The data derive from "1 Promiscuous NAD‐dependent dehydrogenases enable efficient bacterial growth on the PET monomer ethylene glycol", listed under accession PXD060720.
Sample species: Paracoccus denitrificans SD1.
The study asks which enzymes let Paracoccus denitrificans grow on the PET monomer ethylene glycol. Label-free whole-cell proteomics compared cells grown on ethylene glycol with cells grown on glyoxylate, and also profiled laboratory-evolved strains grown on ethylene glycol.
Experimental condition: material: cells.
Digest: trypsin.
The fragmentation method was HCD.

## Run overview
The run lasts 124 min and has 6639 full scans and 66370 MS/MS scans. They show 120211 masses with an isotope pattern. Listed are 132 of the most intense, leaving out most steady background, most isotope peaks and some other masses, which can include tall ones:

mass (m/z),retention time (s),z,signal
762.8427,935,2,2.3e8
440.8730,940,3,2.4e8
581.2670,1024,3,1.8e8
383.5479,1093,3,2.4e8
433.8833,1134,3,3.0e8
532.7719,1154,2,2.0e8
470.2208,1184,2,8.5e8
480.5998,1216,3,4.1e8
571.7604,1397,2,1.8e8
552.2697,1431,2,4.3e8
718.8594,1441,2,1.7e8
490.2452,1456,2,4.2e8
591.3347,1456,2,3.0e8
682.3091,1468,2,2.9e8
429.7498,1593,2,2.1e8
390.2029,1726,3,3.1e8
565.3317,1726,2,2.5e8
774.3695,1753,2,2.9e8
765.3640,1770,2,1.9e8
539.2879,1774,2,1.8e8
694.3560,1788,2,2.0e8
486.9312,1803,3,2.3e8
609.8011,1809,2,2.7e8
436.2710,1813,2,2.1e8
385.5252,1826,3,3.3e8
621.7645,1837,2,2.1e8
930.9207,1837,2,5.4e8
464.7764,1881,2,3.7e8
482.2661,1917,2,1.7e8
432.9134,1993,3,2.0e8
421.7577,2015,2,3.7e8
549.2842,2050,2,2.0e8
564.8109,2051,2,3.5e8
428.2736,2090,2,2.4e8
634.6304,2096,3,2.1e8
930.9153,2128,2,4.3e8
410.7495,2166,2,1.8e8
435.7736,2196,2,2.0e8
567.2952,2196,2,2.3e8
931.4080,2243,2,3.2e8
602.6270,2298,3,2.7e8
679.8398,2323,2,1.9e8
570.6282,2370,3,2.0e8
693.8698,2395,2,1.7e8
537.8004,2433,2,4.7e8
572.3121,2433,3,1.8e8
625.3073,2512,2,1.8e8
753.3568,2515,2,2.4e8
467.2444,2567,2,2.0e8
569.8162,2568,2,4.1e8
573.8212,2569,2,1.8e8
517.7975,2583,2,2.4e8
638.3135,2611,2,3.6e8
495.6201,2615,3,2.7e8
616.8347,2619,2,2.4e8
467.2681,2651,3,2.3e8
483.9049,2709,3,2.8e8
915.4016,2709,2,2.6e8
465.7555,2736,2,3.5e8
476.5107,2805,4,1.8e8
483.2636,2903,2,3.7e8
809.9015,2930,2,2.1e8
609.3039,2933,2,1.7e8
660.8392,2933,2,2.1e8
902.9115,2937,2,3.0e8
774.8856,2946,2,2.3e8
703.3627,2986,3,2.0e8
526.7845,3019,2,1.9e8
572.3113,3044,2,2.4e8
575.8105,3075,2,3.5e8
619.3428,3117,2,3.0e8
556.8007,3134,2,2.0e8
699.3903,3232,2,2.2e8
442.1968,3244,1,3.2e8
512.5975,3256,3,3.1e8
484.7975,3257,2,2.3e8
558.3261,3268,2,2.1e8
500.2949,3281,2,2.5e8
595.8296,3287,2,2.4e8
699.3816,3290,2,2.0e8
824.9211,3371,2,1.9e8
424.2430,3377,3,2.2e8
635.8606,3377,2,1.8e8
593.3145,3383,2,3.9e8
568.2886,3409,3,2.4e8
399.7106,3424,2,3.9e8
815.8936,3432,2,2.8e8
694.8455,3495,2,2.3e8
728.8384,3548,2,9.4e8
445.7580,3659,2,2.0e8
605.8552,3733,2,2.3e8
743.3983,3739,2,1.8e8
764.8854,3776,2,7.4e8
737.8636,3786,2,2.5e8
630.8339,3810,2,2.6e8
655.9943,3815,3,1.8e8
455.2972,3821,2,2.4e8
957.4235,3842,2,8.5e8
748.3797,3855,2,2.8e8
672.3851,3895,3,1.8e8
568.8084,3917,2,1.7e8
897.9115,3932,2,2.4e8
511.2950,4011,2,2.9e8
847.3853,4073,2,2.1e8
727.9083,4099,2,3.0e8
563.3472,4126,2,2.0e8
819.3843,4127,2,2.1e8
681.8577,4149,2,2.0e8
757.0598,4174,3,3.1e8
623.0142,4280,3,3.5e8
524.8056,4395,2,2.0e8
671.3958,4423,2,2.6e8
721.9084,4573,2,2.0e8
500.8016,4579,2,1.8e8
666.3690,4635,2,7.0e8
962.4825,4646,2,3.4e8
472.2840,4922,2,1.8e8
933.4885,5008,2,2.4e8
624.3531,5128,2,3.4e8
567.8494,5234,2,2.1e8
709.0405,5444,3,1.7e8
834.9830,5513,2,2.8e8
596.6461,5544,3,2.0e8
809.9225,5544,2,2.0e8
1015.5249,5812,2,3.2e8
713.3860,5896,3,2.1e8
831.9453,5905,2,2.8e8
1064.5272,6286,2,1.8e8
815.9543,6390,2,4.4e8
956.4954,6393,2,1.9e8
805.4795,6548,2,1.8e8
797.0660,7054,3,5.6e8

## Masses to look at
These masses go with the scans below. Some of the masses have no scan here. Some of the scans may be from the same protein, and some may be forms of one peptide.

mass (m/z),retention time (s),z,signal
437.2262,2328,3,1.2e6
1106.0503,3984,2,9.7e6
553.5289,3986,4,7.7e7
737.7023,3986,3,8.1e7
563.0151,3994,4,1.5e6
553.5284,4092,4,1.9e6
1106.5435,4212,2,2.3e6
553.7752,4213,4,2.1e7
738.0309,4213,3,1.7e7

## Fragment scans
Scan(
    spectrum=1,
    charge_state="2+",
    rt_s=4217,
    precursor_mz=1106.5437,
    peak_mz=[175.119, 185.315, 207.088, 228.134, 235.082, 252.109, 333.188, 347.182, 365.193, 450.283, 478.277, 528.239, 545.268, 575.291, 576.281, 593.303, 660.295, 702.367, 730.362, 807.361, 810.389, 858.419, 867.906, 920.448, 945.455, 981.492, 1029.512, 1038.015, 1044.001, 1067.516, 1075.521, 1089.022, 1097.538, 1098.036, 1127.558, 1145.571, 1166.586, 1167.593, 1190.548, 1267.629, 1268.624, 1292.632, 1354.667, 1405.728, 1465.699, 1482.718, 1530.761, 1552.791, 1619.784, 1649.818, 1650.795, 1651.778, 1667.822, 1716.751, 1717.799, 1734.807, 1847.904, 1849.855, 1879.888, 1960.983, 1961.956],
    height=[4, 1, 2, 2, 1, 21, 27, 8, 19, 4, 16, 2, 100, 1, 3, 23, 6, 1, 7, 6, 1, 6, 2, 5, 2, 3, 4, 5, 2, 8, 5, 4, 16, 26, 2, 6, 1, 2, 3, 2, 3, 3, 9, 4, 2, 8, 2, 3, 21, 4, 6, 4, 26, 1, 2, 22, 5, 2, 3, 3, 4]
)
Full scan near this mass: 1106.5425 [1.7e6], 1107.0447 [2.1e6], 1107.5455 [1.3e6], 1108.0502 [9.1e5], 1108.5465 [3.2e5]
Peak assignments: 175.12 y(1) +R, 333.19 y(3) +TG, 545.27 y(5) +PD, 660.30 y(6) +D, 807.36 y(7) +F, 920.45 y(8) +L, 1067.52 y(9) +F, 1166.59 y(10) +V, 1267.63 y(11) +T, 1354.67 y(12) +S, 1482.72 y(13) +Q, 1619.78 y(14) +H, 810.39 y(14)²⁺, 1734.81 y(15) +N(+0.98), 867.91 y(15)²⁺, 1847.90 y(16) +I, 1960.98 y(17) +L, 1038.02 y(18)²⁺ +N, 252.11 b(2) +HN, 365.19 b(3) +L, 478.28 b(4) +I, 593.30 b(5) +N(+0.98), 730.36 b(6) +H, 858.42 b(7) +Q, 945.46 b(8) +S, 1145.57 b(10) +TV, 1292.63 b(11) +F, 1405.73 b(12) +L, 1552.79 b(13) +F, 1667.82 b(14) +D, 1879.89 b(16) +PD, 528.24 y(5)-NH3, 1465.70 y(13)-NH3, 235.08 b(2)-NH3, 347.18 b(3)-H2O, 575.29 b(5)-H2O, 576.28 b(5)-NH3, 1127.56 b(10)-H2O, 1649.82 b(14)-H2O, 1650.80 b(14)-NH3, 450.28 a(4), 702.37 a(6), 1097.54 precursor-H2O²⁺, 1098.04 precursor-NH3²⁺, 228.13 int NL, 1268.62 y(11)+i
Rank 1: HNLIN(+0.98)HQSTVFLFDPDTGR
Confidence in the match: almost certain, 99%
Not ruled out: none found

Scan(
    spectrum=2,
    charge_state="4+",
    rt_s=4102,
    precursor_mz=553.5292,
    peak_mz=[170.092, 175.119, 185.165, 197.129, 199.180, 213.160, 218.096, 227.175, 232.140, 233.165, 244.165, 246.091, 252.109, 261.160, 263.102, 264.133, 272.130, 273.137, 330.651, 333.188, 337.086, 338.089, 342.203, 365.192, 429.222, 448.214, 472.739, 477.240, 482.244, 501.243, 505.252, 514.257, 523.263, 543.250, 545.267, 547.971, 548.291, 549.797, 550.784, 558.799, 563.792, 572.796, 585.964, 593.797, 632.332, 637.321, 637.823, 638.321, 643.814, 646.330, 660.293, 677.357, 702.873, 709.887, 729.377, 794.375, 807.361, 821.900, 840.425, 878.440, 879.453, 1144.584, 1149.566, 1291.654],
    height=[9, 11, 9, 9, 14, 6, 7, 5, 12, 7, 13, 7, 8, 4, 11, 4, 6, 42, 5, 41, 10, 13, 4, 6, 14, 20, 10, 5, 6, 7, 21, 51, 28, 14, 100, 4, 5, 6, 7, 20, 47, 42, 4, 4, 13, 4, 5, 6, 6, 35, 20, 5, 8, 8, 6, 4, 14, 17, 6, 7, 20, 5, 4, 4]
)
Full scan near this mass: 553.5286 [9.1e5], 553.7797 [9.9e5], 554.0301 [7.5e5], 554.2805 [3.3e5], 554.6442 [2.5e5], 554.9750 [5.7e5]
Compared with scan 1, this peptide measures about 0.99 Da lighter. The peaks in common include that scan's b(2), b(3), y(1), y(3), y(5), y(6) and y(7). Moved by the same mass: scan 1's b(6) to 729.38, b(10) to 1144.58, b(11) to 1291.65.
Peak assignments: 175.12 y(1) +R, 232.14 y(2) +G, 333.19 y(3) +T, 448.21 y(4) +D, 545.27 y(5) +P, 273.14 y(5)²⁺, 660.29 y(6) +D, 330.65 y(6)²⁺, 807.36 y(7) +F, 252.11 b(2) +HN, 365.19 b(3) +L, 729.38 b(6) +INH, 429.22 b(7)²⁺ +Q, 472.74 b(8)²⁺ +S, 523.26 b(9)²⁺ +T, 1144.58 b(10) +V, 572.80 b(10)²⁺, 1291.65 b(11) +F, 646.33 b(11)²⁺, 702.87 b(12)²⁺ +L, 264.13 y(5)-H2O²⁺, 1149.57 y(10)-NH3, 514.26 b(9)-H2O²⁺, 563.79 b(10)-H2O²⁺, 637.32 b(11)-H2O²⁺, 637.82 b(11)-NH3²⁺, 199.18 int LI-CO, 227.18 int LI, 233.17 int FL-CO, 261.16 int FL, 263.10 int FD, 638.32 b(11)-NH3²⁺+i
Rank 1: HNLINHQSTVFLFDPDTGR
Confidence in the match: almost certain, 99%
Not ruled out: none found

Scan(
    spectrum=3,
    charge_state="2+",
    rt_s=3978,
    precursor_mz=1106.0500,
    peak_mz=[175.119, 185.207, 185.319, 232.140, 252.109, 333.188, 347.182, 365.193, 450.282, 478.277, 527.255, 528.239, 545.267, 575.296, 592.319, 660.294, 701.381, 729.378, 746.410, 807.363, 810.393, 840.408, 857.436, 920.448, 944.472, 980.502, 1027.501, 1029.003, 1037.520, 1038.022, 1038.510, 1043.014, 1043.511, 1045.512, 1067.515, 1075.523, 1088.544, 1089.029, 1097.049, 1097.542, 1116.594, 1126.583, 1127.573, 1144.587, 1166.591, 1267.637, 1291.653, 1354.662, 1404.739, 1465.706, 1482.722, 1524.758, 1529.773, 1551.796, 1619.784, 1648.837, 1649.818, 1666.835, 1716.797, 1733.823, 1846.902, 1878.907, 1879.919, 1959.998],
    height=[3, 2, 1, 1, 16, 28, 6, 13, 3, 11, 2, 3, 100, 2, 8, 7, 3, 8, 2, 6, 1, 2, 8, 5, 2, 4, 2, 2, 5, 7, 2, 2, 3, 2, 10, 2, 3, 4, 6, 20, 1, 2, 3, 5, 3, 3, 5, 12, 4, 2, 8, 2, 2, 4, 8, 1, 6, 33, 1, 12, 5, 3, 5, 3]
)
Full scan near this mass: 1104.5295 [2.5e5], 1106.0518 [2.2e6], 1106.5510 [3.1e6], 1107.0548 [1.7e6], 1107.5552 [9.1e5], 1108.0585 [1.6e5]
The same neutral mass as scan 2, in a different charge state, but 2 min earlier. Shared peaks include that scan's b(10), b(11), y(1), y(2), y(3), y(5), y(6) and y(7).
Peak assignments: 175.12 y(1) +R, 232.14 y(2) +G, 333.19 y(3) +T, 545.27 y(5) +PD, 660.29 y(6) +D, 807.36 y(7) +F, 920.45 y(8) +L, 1067.52 y(9) +F, 1166.59 y(10) +V, 1267.64 y(11) +T, 1354.66 y(12) +S, 1482.72 y(13) +Q, 1619.78 y(14) +H, 810.39 y(14)²⁺, 1733.82 y(15) +N, 1846.90 y(16) +I, 1960.00 y(17) +L, 980.50 y(17)²⁺, 1037.52 y(18)²⁺ +N, 252.11 b(2) +HN, 365.19 b(3) +L, 478.28 b(4) +I, 592.32 b(5) +N, 729.38 b(6) +H, 857.44 b(7) +Q, 944.47 b(8) +S, 1045.51 b(9) +T, 1144.59 b(10) +V, 1291.65 b(11) +F, 1404.74 b(12) +L, 1551.80 b(13) +F, 1666.84 b(14) +D, 1878.91 b(16) +PD, 527.26 y(5)-H2O, 528.24 y(5)-NH3, 1465.71 y(13)-NH3, 1716.80 y(15)-NH3, 1029.00 y(18)-NH3²⁺, 347.18 b(3)-H2O, 575.30 b(5)-NH3, 840.41 b(7)-NH3, 1027.50 b(9)-H2O, 1126.58 b(10)-H2O, 1649.82 b(14)-NH3, 450.28 a(4), 701.38 a(6), 1116.59 a(10), 1097.05 precursor-H2O²⁺, 1097.54 precursor-NH3²⁺, 1038.02 y(18)²⁺+i, 1879.92 b(16)+i
Rank 1: HNLINHQSTVFLFDPDTGR
Confidence in the match: almost certain, 99%
Not ruled out: none found

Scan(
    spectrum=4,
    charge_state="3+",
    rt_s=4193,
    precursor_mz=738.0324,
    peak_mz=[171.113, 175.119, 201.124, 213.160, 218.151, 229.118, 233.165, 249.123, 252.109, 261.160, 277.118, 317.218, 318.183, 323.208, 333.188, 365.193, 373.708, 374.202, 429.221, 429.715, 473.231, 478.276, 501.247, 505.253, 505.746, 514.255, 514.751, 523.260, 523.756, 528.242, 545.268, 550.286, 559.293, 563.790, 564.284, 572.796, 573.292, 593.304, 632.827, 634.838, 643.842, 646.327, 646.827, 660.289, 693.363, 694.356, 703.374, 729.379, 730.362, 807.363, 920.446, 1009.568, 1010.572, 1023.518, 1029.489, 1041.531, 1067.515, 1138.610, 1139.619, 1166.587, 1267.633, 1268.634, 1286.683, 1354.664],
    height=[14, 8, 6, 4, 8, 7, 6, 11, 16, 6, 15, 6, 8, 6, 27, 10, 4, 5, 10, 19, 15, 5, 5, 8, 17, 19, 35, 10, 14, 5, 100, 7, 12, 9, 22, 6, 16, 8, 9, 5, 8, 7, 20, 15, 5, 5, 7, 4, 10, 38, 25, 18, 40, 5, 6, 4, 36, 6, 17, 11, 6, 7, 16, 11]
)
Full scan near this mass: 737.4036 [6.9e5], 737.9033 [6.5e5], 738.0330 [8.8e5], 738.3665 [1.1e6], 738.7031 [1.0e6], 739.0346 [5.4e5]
Same neutral mass as scan 1, in a different charge state and at about the same time. Recurring here: scan 1's y(5), y(6), y(7), y(8), y(9), y(10), y(11) and y(12).
Peak assignments: 175.12 y(1) +R, 333.19 y(3) +TG, 545.27 y(5) +PD, 660.29 y(6) +D, 807.36 y(7) +F, 920.45 y(8) +L, 1067.52 y(9) +F, 1166.59 y(10) +V, 1267.63 y(11) +T, 1354.66 y(12) +S, 252.11 b(2) +HN, 365.19 b(3) +L, 478.28 b(4) +I, 593.30 b(5) +N(+0.98), 730.36 b(6) +H, 429.72 b(7)²⁺ +Q, 473.23 b(8)²⁺ +S, 523.76 b(9)²⁺ +T, 573.29 b(10)²⁺ +V, 646.83 b(11)²⁺ +F, 528.24 y(5)-NH3, 514.75 b(9)-H2O²⁺, 564.28 b(10)-H2O²⁺, 694.36 b(12)-H2O²⁺, 201.12 int TV, 229.12 int IN(+0.98), 233.17 int FL-CO, 261.16 int FL, 1268.63 y(11)+i
Rank 1: HNLIN(+0.98)HQSTVFLFDPDTGR
Confidence in the match: almost certain, 98%
Not ruled out: none found

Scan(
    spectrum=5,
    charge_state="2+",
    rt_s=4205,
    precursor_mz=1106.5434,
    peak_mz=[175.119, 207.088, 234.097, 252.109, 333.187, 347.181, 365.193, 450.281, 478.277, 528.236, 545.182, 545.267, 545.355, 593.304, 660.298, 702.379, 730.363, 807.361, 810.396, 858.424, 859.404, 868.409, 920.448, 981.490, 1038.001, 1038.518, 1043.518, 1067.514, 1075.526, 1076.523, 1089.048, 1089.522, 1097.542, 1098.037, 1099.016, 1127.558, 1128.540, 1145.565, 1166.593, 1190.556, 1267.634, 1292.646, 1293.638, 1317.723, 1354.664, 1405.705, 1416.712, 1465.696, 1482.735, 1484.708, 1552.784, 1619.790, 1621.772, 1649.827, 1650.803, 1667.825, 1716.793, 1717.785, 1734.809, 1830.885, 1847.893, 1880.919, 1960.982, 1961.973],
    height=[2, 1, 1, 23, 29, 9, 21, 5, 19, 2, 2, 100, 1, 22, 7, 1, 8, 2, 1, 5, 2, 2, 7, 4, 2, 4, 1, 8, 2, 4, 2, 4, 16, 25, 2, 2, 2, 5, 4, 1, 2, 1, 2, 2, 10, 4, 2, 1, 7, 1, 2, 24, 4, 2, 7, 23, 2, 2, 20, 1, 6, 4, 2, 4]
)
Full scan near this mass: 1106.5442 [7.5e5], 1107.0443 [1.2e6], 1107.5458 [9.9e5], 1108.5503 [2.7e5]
Same precursor as scan 1 and at about the same time. Recurring here: scan 1's y(12), y(13), y(14), y(14)²⁺, y(15), y(16), y(17) and y(18)²⁺.
Peak assignments: 175.12 y(1) +R, 333.19 y(3) +TG, 545.27 y(5) +PD, 660.30 y(6) +D, 807.36 y(7) +F, 920.45 y(8) +L, 1067.51 y(9) +F, 1166.59 y(10) +V, 1267.63 y(11) +T, 1354.66 y(12) +S, 1482.74 y(13) +Q, 1619.79 y(14) +H, 810.40 y(14)²⁺, 1734.81 y(15) +N(+0.98), 1847.89 y(16) +I, 1960.98 y(17) +L, 1038.00 y(18)²⁺ +N, 252.11 b(2) +HN, 365.19 b(3) +L, 478.28 b(4) +I, 593.30 b(5) +N(+0.98), 730.36 b(6) +H, 858.42 b(7) +Q, 1145.57 b(10) +STV, 1292.65 b(11) +F, 1405.71 b(12) +L, 1552.78 b(13) +F, 1667.83 b(14) +D, 528.24 y(5)-NH3, 1465.70 y(13)-NH3, 1716.79 y(15)-H2O, 1717.79 y(15)-NH3, 859.40 y(15)-NH3²⁺, 1830.89 y(16)-NH3, 234.10 b(2)-H2O, 347.18 b(3)-H2O, 1127.56 b(10)-H2O, 1128.54 b(10)-NH3, 1649.83 b(14)-H2O, 1650.80 b(14)-NH3, 450.28 a(4), 1097.54 precursor-H2O²⁺, 1098.04 precursor-NH3²⁺, 1293.64 b(11)+i, 1961.97 y(17)+i
Rank 1: HNLIN(+0.98)HQSTVFLFDPDTGR
Confidence in the match: almost certain, 99%
Not ruled out: none found

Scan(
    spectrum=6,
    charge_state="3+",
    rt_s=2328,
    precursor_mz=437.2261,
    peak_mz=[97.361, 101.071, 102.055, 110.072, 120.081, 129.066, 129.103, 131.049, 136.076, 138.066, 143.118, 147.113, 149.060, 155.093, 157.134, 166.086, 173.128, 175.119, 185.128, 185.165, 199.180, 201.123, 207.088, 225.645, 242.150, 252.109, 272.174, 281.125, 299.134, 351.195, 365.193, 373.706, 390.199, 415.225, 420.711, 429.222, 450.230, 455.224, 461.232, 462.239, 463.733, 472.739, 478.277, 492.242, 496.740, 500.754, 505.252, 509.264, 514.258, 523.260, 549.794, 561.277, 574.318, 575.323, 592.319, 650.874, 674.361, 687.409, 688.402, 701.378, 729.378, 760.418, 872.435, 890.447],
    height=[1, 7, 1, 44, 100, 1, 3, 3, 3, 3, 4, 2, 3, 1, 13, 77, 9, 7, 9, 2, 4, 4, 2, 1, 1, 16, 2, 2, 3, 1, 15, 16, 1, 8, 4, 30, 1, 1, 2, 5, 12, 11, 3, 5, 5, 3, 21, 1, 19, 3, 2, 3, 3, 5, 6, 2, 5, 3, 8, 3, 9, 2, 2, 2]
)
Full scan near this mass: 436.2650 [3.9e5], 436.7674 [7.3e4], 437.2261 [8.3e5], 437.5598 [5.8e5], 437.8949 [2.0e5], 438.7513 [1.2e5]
Relative to scan 3, this peptide measures about 901.43 Da lighter. Shared peaks include that scan's b(2), b(3), b(4), b(5) and b(6). Shifted by that mass: that scan's y(9) to 166.09 (y(1) here).
Peak assignments: 166.09 y(1) +F, 252.11 b(2) +HN, 365.19 b(3) +L, 478.28 b(4) +I, 592.32 b(5) +N, 729.38 b(6) +H, 429.22 b(7)²⁺ +Q, 472.74 b(8)²⁺ +S, 523.26 b(9)²⁺ +T, 420.71 b(7)-NH3²⁺, 463.73 b(8)-H2O²⁺, 514.26 b(9)-H2O²⁺, 173.13 int TV-CO, 201.12 int TV, 101.07 immonium Q, 110.07 immonium H, 120.08 immonium F
Rank 1: HNLINHQSTVF
Confidence in the match: almost certain, 99%
Not ruled out: none found

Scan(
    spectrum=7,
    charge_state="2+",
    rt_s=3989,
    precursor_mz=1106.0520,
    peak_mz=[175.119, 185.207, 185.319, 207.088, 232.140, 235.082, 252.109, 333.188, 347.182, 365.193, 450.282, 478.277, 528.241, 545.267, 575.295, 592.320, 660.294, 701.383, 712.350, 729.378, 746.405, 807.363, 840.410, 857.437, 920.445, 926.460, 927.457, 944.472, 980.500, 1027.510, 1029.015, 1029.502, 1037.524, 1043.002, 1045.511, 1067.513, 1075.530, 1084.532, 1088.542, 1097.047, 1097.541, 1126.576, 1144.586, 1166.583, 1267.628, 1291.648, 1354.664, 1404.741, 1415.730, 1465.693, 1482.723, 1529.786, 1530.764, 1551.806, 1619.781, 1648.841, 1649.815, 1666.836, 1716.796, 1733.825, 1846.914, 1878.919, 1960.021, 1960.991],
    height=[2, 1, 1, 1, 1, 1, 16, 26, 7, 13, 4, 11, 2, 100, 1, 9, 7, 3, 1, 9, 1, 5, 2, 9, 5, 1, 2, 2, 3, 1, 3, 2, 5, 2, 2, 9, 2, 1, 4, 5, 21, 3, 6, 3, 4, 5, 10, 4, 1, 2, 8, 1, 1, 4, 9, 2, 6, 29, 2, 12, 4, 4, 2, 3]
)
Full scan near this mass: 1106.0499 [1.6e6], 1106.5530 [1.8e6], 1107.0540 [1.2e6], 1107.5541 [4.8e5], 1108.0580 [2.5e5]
Same neutral mass as scan 2, at another charge, but 2 min earlier. Shared peaks include that scan's b(10), b(11), y(1), y(2), y(3), y(5), y(6) and y(7).
Peak assignments: 175.12 y(1) +R, 232.14 y(2) +G, 333.19 y(3) +T, 545.27 y(5) +PD, 660.29 y(6) +D, 807.36 y(7) +F, 920.45 y(8) +L, 1067.51 y(9) +F, 1166.58 y(10) +V, 1267.63 y(11) +T, 1354.66 y(12) +S, 1482.72 y(13) +Q, 1619.78 y(14) +H, 1733.83 y(15) +N, 1846.91 y(16) +I, 980.50 y(17)²⁺ +L, 1037.52 y(18)²⁺ +N, 252.11 b(2) +HN, 365.19 b(3) +L, 478.28 b(4) +I, 592.32 b(5) +N, 729.38 b(6) +H, 857.44 b(7) +Q, 944.47 b(8) +S, 1045.51 b(9) +T, 1144.59 b(10) +V, 1291.65 b(11) +F, 1404.74 b(12) +L, 1551.81 b(13) +F, 1666.84 b(14) +D, 1878.92 b(16) +PD, 528.24 y(5)-NH3, 1465.69 y(13)-NH3, 1716.80 y(15)-NH3, 1029.02 y(18)-NH3²⁺, 235.08 b(2)-NH3, 347.18 b(3)-H2O, 575.30 b(5)-NH3, 712.35 b(6)-NH3, 840.41 b(7)-NH3, 926.46 b(8)-H2O, 1027.51 b(9)-H2O, 1126.58 b(10)-H2O, 1649.82 b(14)-NH3, 450.28 a(4), 701.38 a(6), 1097.05 precursor-H2O²⁺, 1097.54 precursor-NH3²⁺
Rank 1: HNLINHQSTVFLFDPDTGR
Confidence in the match: almost certain, 99%
Not ruled out: none found

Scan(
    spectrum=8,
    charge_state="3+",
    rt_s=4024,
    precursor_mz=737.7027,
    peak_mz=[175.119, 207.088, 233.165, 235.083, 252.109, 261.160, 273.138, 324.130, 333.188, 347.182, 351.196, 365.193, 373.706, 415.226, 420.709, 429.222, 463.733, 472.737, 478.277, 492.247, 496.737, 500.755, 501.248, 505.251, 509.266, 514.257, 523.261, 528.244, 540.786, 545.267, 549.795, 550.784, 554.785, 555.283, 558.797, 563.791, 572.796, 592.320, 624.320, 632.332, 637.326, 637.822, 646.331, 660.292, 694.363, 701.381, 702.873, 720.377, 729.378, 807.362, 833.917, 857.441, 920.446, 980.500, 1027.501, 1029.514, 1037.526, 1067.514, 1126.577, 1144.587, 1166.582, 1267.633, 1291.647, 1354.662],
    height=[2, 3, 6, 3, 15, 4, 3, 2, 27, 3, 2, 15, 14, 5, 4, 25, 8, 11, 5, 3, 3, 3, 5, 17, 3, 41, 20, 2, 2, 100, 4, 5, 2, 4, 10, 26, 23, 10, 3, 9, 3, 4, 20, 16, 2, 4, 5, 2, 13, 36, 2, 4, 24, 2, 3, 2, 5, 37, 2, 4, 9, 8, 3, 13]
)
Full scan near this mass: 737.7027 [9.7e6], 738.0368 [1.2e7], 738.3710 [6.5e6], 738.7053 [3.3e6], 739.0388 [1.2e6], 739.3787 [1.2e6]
The same neutral mass as scan 3, in a different charge state. Recurring here: that scan's y(7), y(8), y(9), y(10), y(11), y(12), y(17)²⁺ and y(18)²⁺.
Peak assignments: 175.12 y(1) +R, 333.19 y(3) +TG, 545.27 y(5) +PD, 273.14 y(5)²⁺, 660.29 y(6) +D, 807.36 y(7) +F, 920.45 y(8) +L, 1067.51 y(9) +F, 1166.58 y(10) +V, 1267.63 y(11) +T, 1354.66 y(12) +S, 980.50 y(17)²⁺, 1037.53 y(18)²⁺ +N, 252.11 b(2) +HN, 365.19 b(3) +L, 478.28 b(4) +I, 592.32 b(5) +N, 729.38 b(6) +H, 857.44 b(7) +Q, 429.22 b(7)²⁺, 472.74 b(8)²⁺ +S, 523.26 b(9)²⁺ +T, 1144.59 b(10) +V, 572.80 b(10)²⁺, 1291.65 b(11) +F, 646.33 b(11)²⁺, 702.87 b(12)²⁺ +L, 833.92 b(14)²⁺ +FD, 528.24 y(5)-NH3, 235.08 b(2)-NH3, 347.18 b(3)-H2O, 420.71 b(7)-NH3²⁺, 463.73 b(8)-H2O²⁺, 1027.50 b(9)-H2O, 514.26 b(9)-H2O²⁺, 1126.58 b(10)-H2O, 563.79 b(10)-H2O²⁺, 637.33 b(11)-H2O²⁺, 637.82 b(11)-NH3²⁺, 694.36 b(12)-NH3²⁺, 701.38 a(6), 233.17 int FL-CO, 261.16 int FL
Rank 1: HNLINHQSTVFLFDPDTGR
Confidence in the match: almost certain, 99%
Not ruled out: none found

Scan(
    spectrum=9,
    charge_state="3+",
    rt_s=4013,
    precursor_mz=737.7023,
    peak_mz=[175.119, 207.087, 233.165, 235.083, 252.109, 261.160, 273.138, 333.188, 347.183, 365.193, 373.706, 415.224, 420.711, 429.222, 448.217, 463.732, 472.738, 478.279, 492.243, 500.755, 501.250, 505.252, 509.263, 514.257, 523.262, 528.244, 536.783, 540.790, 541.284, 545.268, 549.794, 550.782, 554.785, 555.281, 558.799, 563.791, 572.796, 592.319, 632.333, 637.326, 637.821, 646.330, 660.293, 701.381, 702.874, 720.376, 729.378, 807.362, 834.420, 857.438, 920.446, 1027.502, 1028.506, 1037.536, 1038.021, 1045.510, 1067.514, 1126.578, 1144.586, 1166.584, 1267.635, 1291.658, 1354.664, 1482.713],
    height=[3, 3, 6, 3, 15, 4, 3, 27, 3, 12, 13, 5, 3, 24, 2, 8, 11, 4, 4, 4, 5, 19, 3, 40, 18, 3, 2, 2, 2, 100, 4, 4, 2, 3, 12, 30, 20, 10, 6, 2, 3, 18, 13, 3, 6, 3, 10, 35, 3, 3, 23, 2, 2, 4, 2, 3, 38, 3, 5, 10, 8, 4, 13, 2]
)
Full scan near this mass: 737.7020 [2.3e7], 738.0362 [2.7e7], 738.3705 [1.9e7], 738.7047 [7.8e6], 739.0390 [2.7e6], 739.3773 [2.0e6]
Same neutral mass as scan 3, in a different charge state. Shared peaks include scan 3's y(6), y(7), y(8), y(9), y(10), y(11), y(12) and y(13).
Peak assignments: 175.12 y(1) +R, 333.19 y(3) +TG, 448.22 y(4) +D, 545.27 y(5) +P, 273.14 y(5)²⁺, 660.29 y(6) +D, 807.36 y(7) +F, 920.45 y(8) +L, 1067.51 y(9) +F, 1166.58 y(10) +V, 1267.64 y(11) +T, 1354.66 y(12) +S, 1482.71 y(13) +Q, 252.11 b(2) +HN, 365.19 b(3) +L, 478.28 b(4) +I, 592.32 b(5) +N, 729.38 b(6) +H, 857.44 b(7) +Q, 429.22 b(7)²⁺, 472.74 b(8)²⁺ +S, 1045.51 b(9) +T, 523.26 b(9)²⁺, 1144.59 b(10) +V, 572.80 b(10)²⁺, 1291.66 b(11) +F, 646.33 b(11)²⁺, 702.87 b(12)²⁺ +L, 528.24 y(5)-NH3, 235.08 b(2)-NH3, 347.18 b(3)-H2O, 420.71 b(7)-NH3²⁺, 463.73 b(8)-H2O²⁺, 1027.50 b(9)-H2O, 514.26 b(9)-H2O²⁺, 1126.58 b(10)-H2O, 563.79 b(10)-H2O²⁺, 637.33 b(11)-H2O²⁺, 637.82 b(11)-NH3²⁺, 701.38 a(6), 233.17 int FL-CO, 261.16 int FL, 1028.51 b(9)-H2O+i
Rank 1: HNLINHQSTVFLFDPDTGR
Confidence in the match: almost certain, 99%
Not ruled out: none found

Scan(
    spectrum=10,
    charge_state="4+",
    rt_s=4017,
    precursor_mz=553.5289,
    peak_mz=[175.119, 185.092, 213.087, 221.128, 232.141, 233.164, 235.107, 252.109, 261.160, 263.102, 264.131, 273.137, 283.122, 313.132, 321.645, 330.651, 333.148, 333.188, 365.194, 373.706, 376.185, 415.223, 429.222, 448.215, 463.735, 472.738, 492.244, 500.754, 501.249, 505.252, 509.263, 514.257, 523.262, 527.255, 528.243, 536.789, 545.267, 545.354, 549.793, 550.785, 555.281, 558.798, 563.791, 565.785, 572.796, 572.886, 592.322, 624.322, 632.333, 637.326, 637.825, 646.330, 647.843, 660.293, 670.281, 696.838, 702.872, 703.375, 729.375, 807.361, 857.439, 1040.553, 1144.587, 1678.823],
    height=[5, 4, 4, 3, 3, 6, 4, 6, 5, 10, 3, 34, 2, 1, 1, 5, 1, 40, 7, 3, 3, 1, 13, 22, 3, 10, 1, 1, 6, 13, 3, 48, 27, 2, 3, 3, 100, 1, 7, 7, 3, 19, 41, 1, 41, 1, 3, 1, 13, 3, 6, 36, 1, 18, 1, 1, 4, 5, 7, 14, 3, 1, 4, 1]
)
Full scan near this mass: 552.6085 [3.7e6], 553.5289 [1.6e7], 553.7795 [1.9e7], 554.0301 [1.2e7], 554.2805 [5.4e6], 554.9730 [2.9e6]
Same neutral mass as scan 8, in a different charge state and at about the same time. The peaks in common include scan 8's b(11)²⁺, b(12)²⁺, y(1), y(3), y(5), y(5)²⁺, y(6) and y(7).
Peak assignments: 175.12 y(1) +R, 232.14 y(2) +G, 333.19 y(3) +T, 448.22 y(4) +D, 545.27 y(5) +P, 273.14 y(5)²⁺, 660.29 y(6) +D, 330.65 y(6)²⁺, 807.36 y(7) +F, 252.11 b(2) +HN, 365.19 b(3) +L, 592.32 b(5) +IN, 729.38 b(6) +H, 857.44 b(7) +Q, 429.22 b(7)²⁺, 472.74 b(8)²⁺ +S, 523.26 b(9)²⁺ +T, 1144.59 b(10) +V, 572.80 b(10)²⁺, 646.33 b(11)²⁺ +F, 702.87 b(12)²⁺ +L, 527.26 y(5)-H2O, 528.24 y(5)-NH3, 264.13 y(5)-H2O²⁺, 321.65 y(6)-H2O²⁺, 463.74 b(8)-H2O²⁺, 514.26 b(9)-H2O²⁺, 563.79 b(10)-H2O²⁺, 637.33 b(11)-H2O²⁺, 185.09 int DP-CO, 213.09 int DP, 233.16 int FL-CO, 235.11 int FD-CO, 261.16 int FL, 263.10 int FD, 376.19 int LFD, 703.38 b(12)²⁺+i
Rank 1: HNLINHQSTVFLFDPDTGR
Confidence in the match: almost certain, 99%
Not ruled out: none found

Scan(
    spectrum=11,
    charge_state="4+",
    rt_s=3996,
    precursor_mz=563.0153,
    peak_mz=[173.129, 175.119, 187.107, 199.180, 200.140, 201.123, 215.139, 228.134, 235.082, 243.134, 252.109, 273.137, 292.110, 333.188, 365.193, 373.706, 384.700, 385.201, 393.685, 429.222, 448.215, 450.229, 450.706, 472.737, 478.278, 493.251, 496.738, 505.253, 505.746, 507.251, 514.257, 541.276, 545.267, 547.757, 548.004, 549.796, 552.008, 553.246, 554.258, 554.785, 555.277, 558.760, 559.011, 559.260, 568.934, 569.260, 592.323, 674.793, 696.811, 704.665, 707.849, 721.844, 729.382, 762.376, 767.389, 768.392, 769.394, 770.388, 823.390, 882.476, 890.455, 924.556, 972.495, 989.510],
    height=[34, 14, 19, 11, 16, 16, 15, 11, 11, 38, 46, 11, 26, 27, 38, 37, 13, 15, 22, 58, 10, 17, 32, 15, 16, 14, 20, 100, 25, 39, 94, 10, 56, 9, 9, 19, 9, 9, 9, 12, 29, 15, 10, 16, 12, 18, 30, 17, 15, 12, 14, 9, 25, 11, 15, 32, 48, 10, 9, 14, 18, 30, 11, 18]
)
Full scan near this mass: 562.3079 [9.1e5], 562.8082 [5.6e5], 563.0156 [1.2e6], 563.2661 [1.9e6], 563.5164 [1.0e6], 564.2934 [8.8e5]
Compared with scan 7, the neutral mass is about 37.94 Da heavier. Shared peaks include that scan's b(2), b(3), b(4), b(5), b(6), y(1), y(3) and y(5).
Peak assignments: 175.12 y(1) +R, 333.19 y(3) +TG, 448.22 y(4) +D, 545.27 y(5) +P, 273.14 y(5)²⁺, 696.81 y(12)²⁺, 553.25 y(14)³⁺ +HQ, 704.67 y(18)³⁺, 252.11 b(2) +HN, 365.19 b(3) +L, 478.28 b(4) +I, 592.32 b(5) +N, 729.38 b(6) +H, 429.22 b(7)²⁺ +Q, 472.74 b(8)²⁺ +S, 568.93 b(14)³⁺, 235.08 b(2)-NH3, 514.26 b(9)-H2O²⁺, 558.76 precursor-NH3⁴⁺, 493.25 int INHQ, 559.01 precursor-NH3⁴⁺+i, 559.26 precursor-NH3⁴⁺+2i
Rank 1: HNLINHQSTVFLFDPDTGR plus a calcium ion in place of two protons (+37.947 Da), site not determined
Confidence in the match: highly likely, 90%
Not ruled out: none found

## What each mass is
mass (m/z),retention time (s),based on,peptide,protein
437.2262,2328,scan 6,HNLINHQSTVF,bhcD
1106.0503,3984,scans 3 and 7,HNLINHQSTVFLFDPDTGR,bhcD
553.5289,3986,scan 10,HNLINHQSTVFLFDPDTGR,bhcD
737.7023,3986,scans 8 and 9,HNLINHQSTVFLFDPDTGR,bhcD
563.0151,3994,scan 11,HNLINHQSTVFLFDPDTGR with a calcium ion in place of two protons (+37.947 Da) (unlocalised),bhcD
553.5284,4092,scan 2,HNLINHQSTVFLFDPDTGR,bhcD
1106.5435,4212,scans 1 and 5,HNLIN(+0.98)HQSTVFLFDPDTGR,bhcD
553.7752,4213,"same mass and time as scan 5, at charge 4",HNLIN(+0.98)HQSTVFLFDPDTGR,bhcD
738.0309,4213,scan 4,HNLIN(+0.98)HQSTVFLFDPDTGR,bhcD

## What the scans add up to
- Scans 1, 2, 3, 4, 5, 6, 7, 8, 9, 10 and 11: 2 peptides of Iminosuccinate reductase (bhcD, A1B8Z0). These scans cover residues 78-96 of its 320 residues.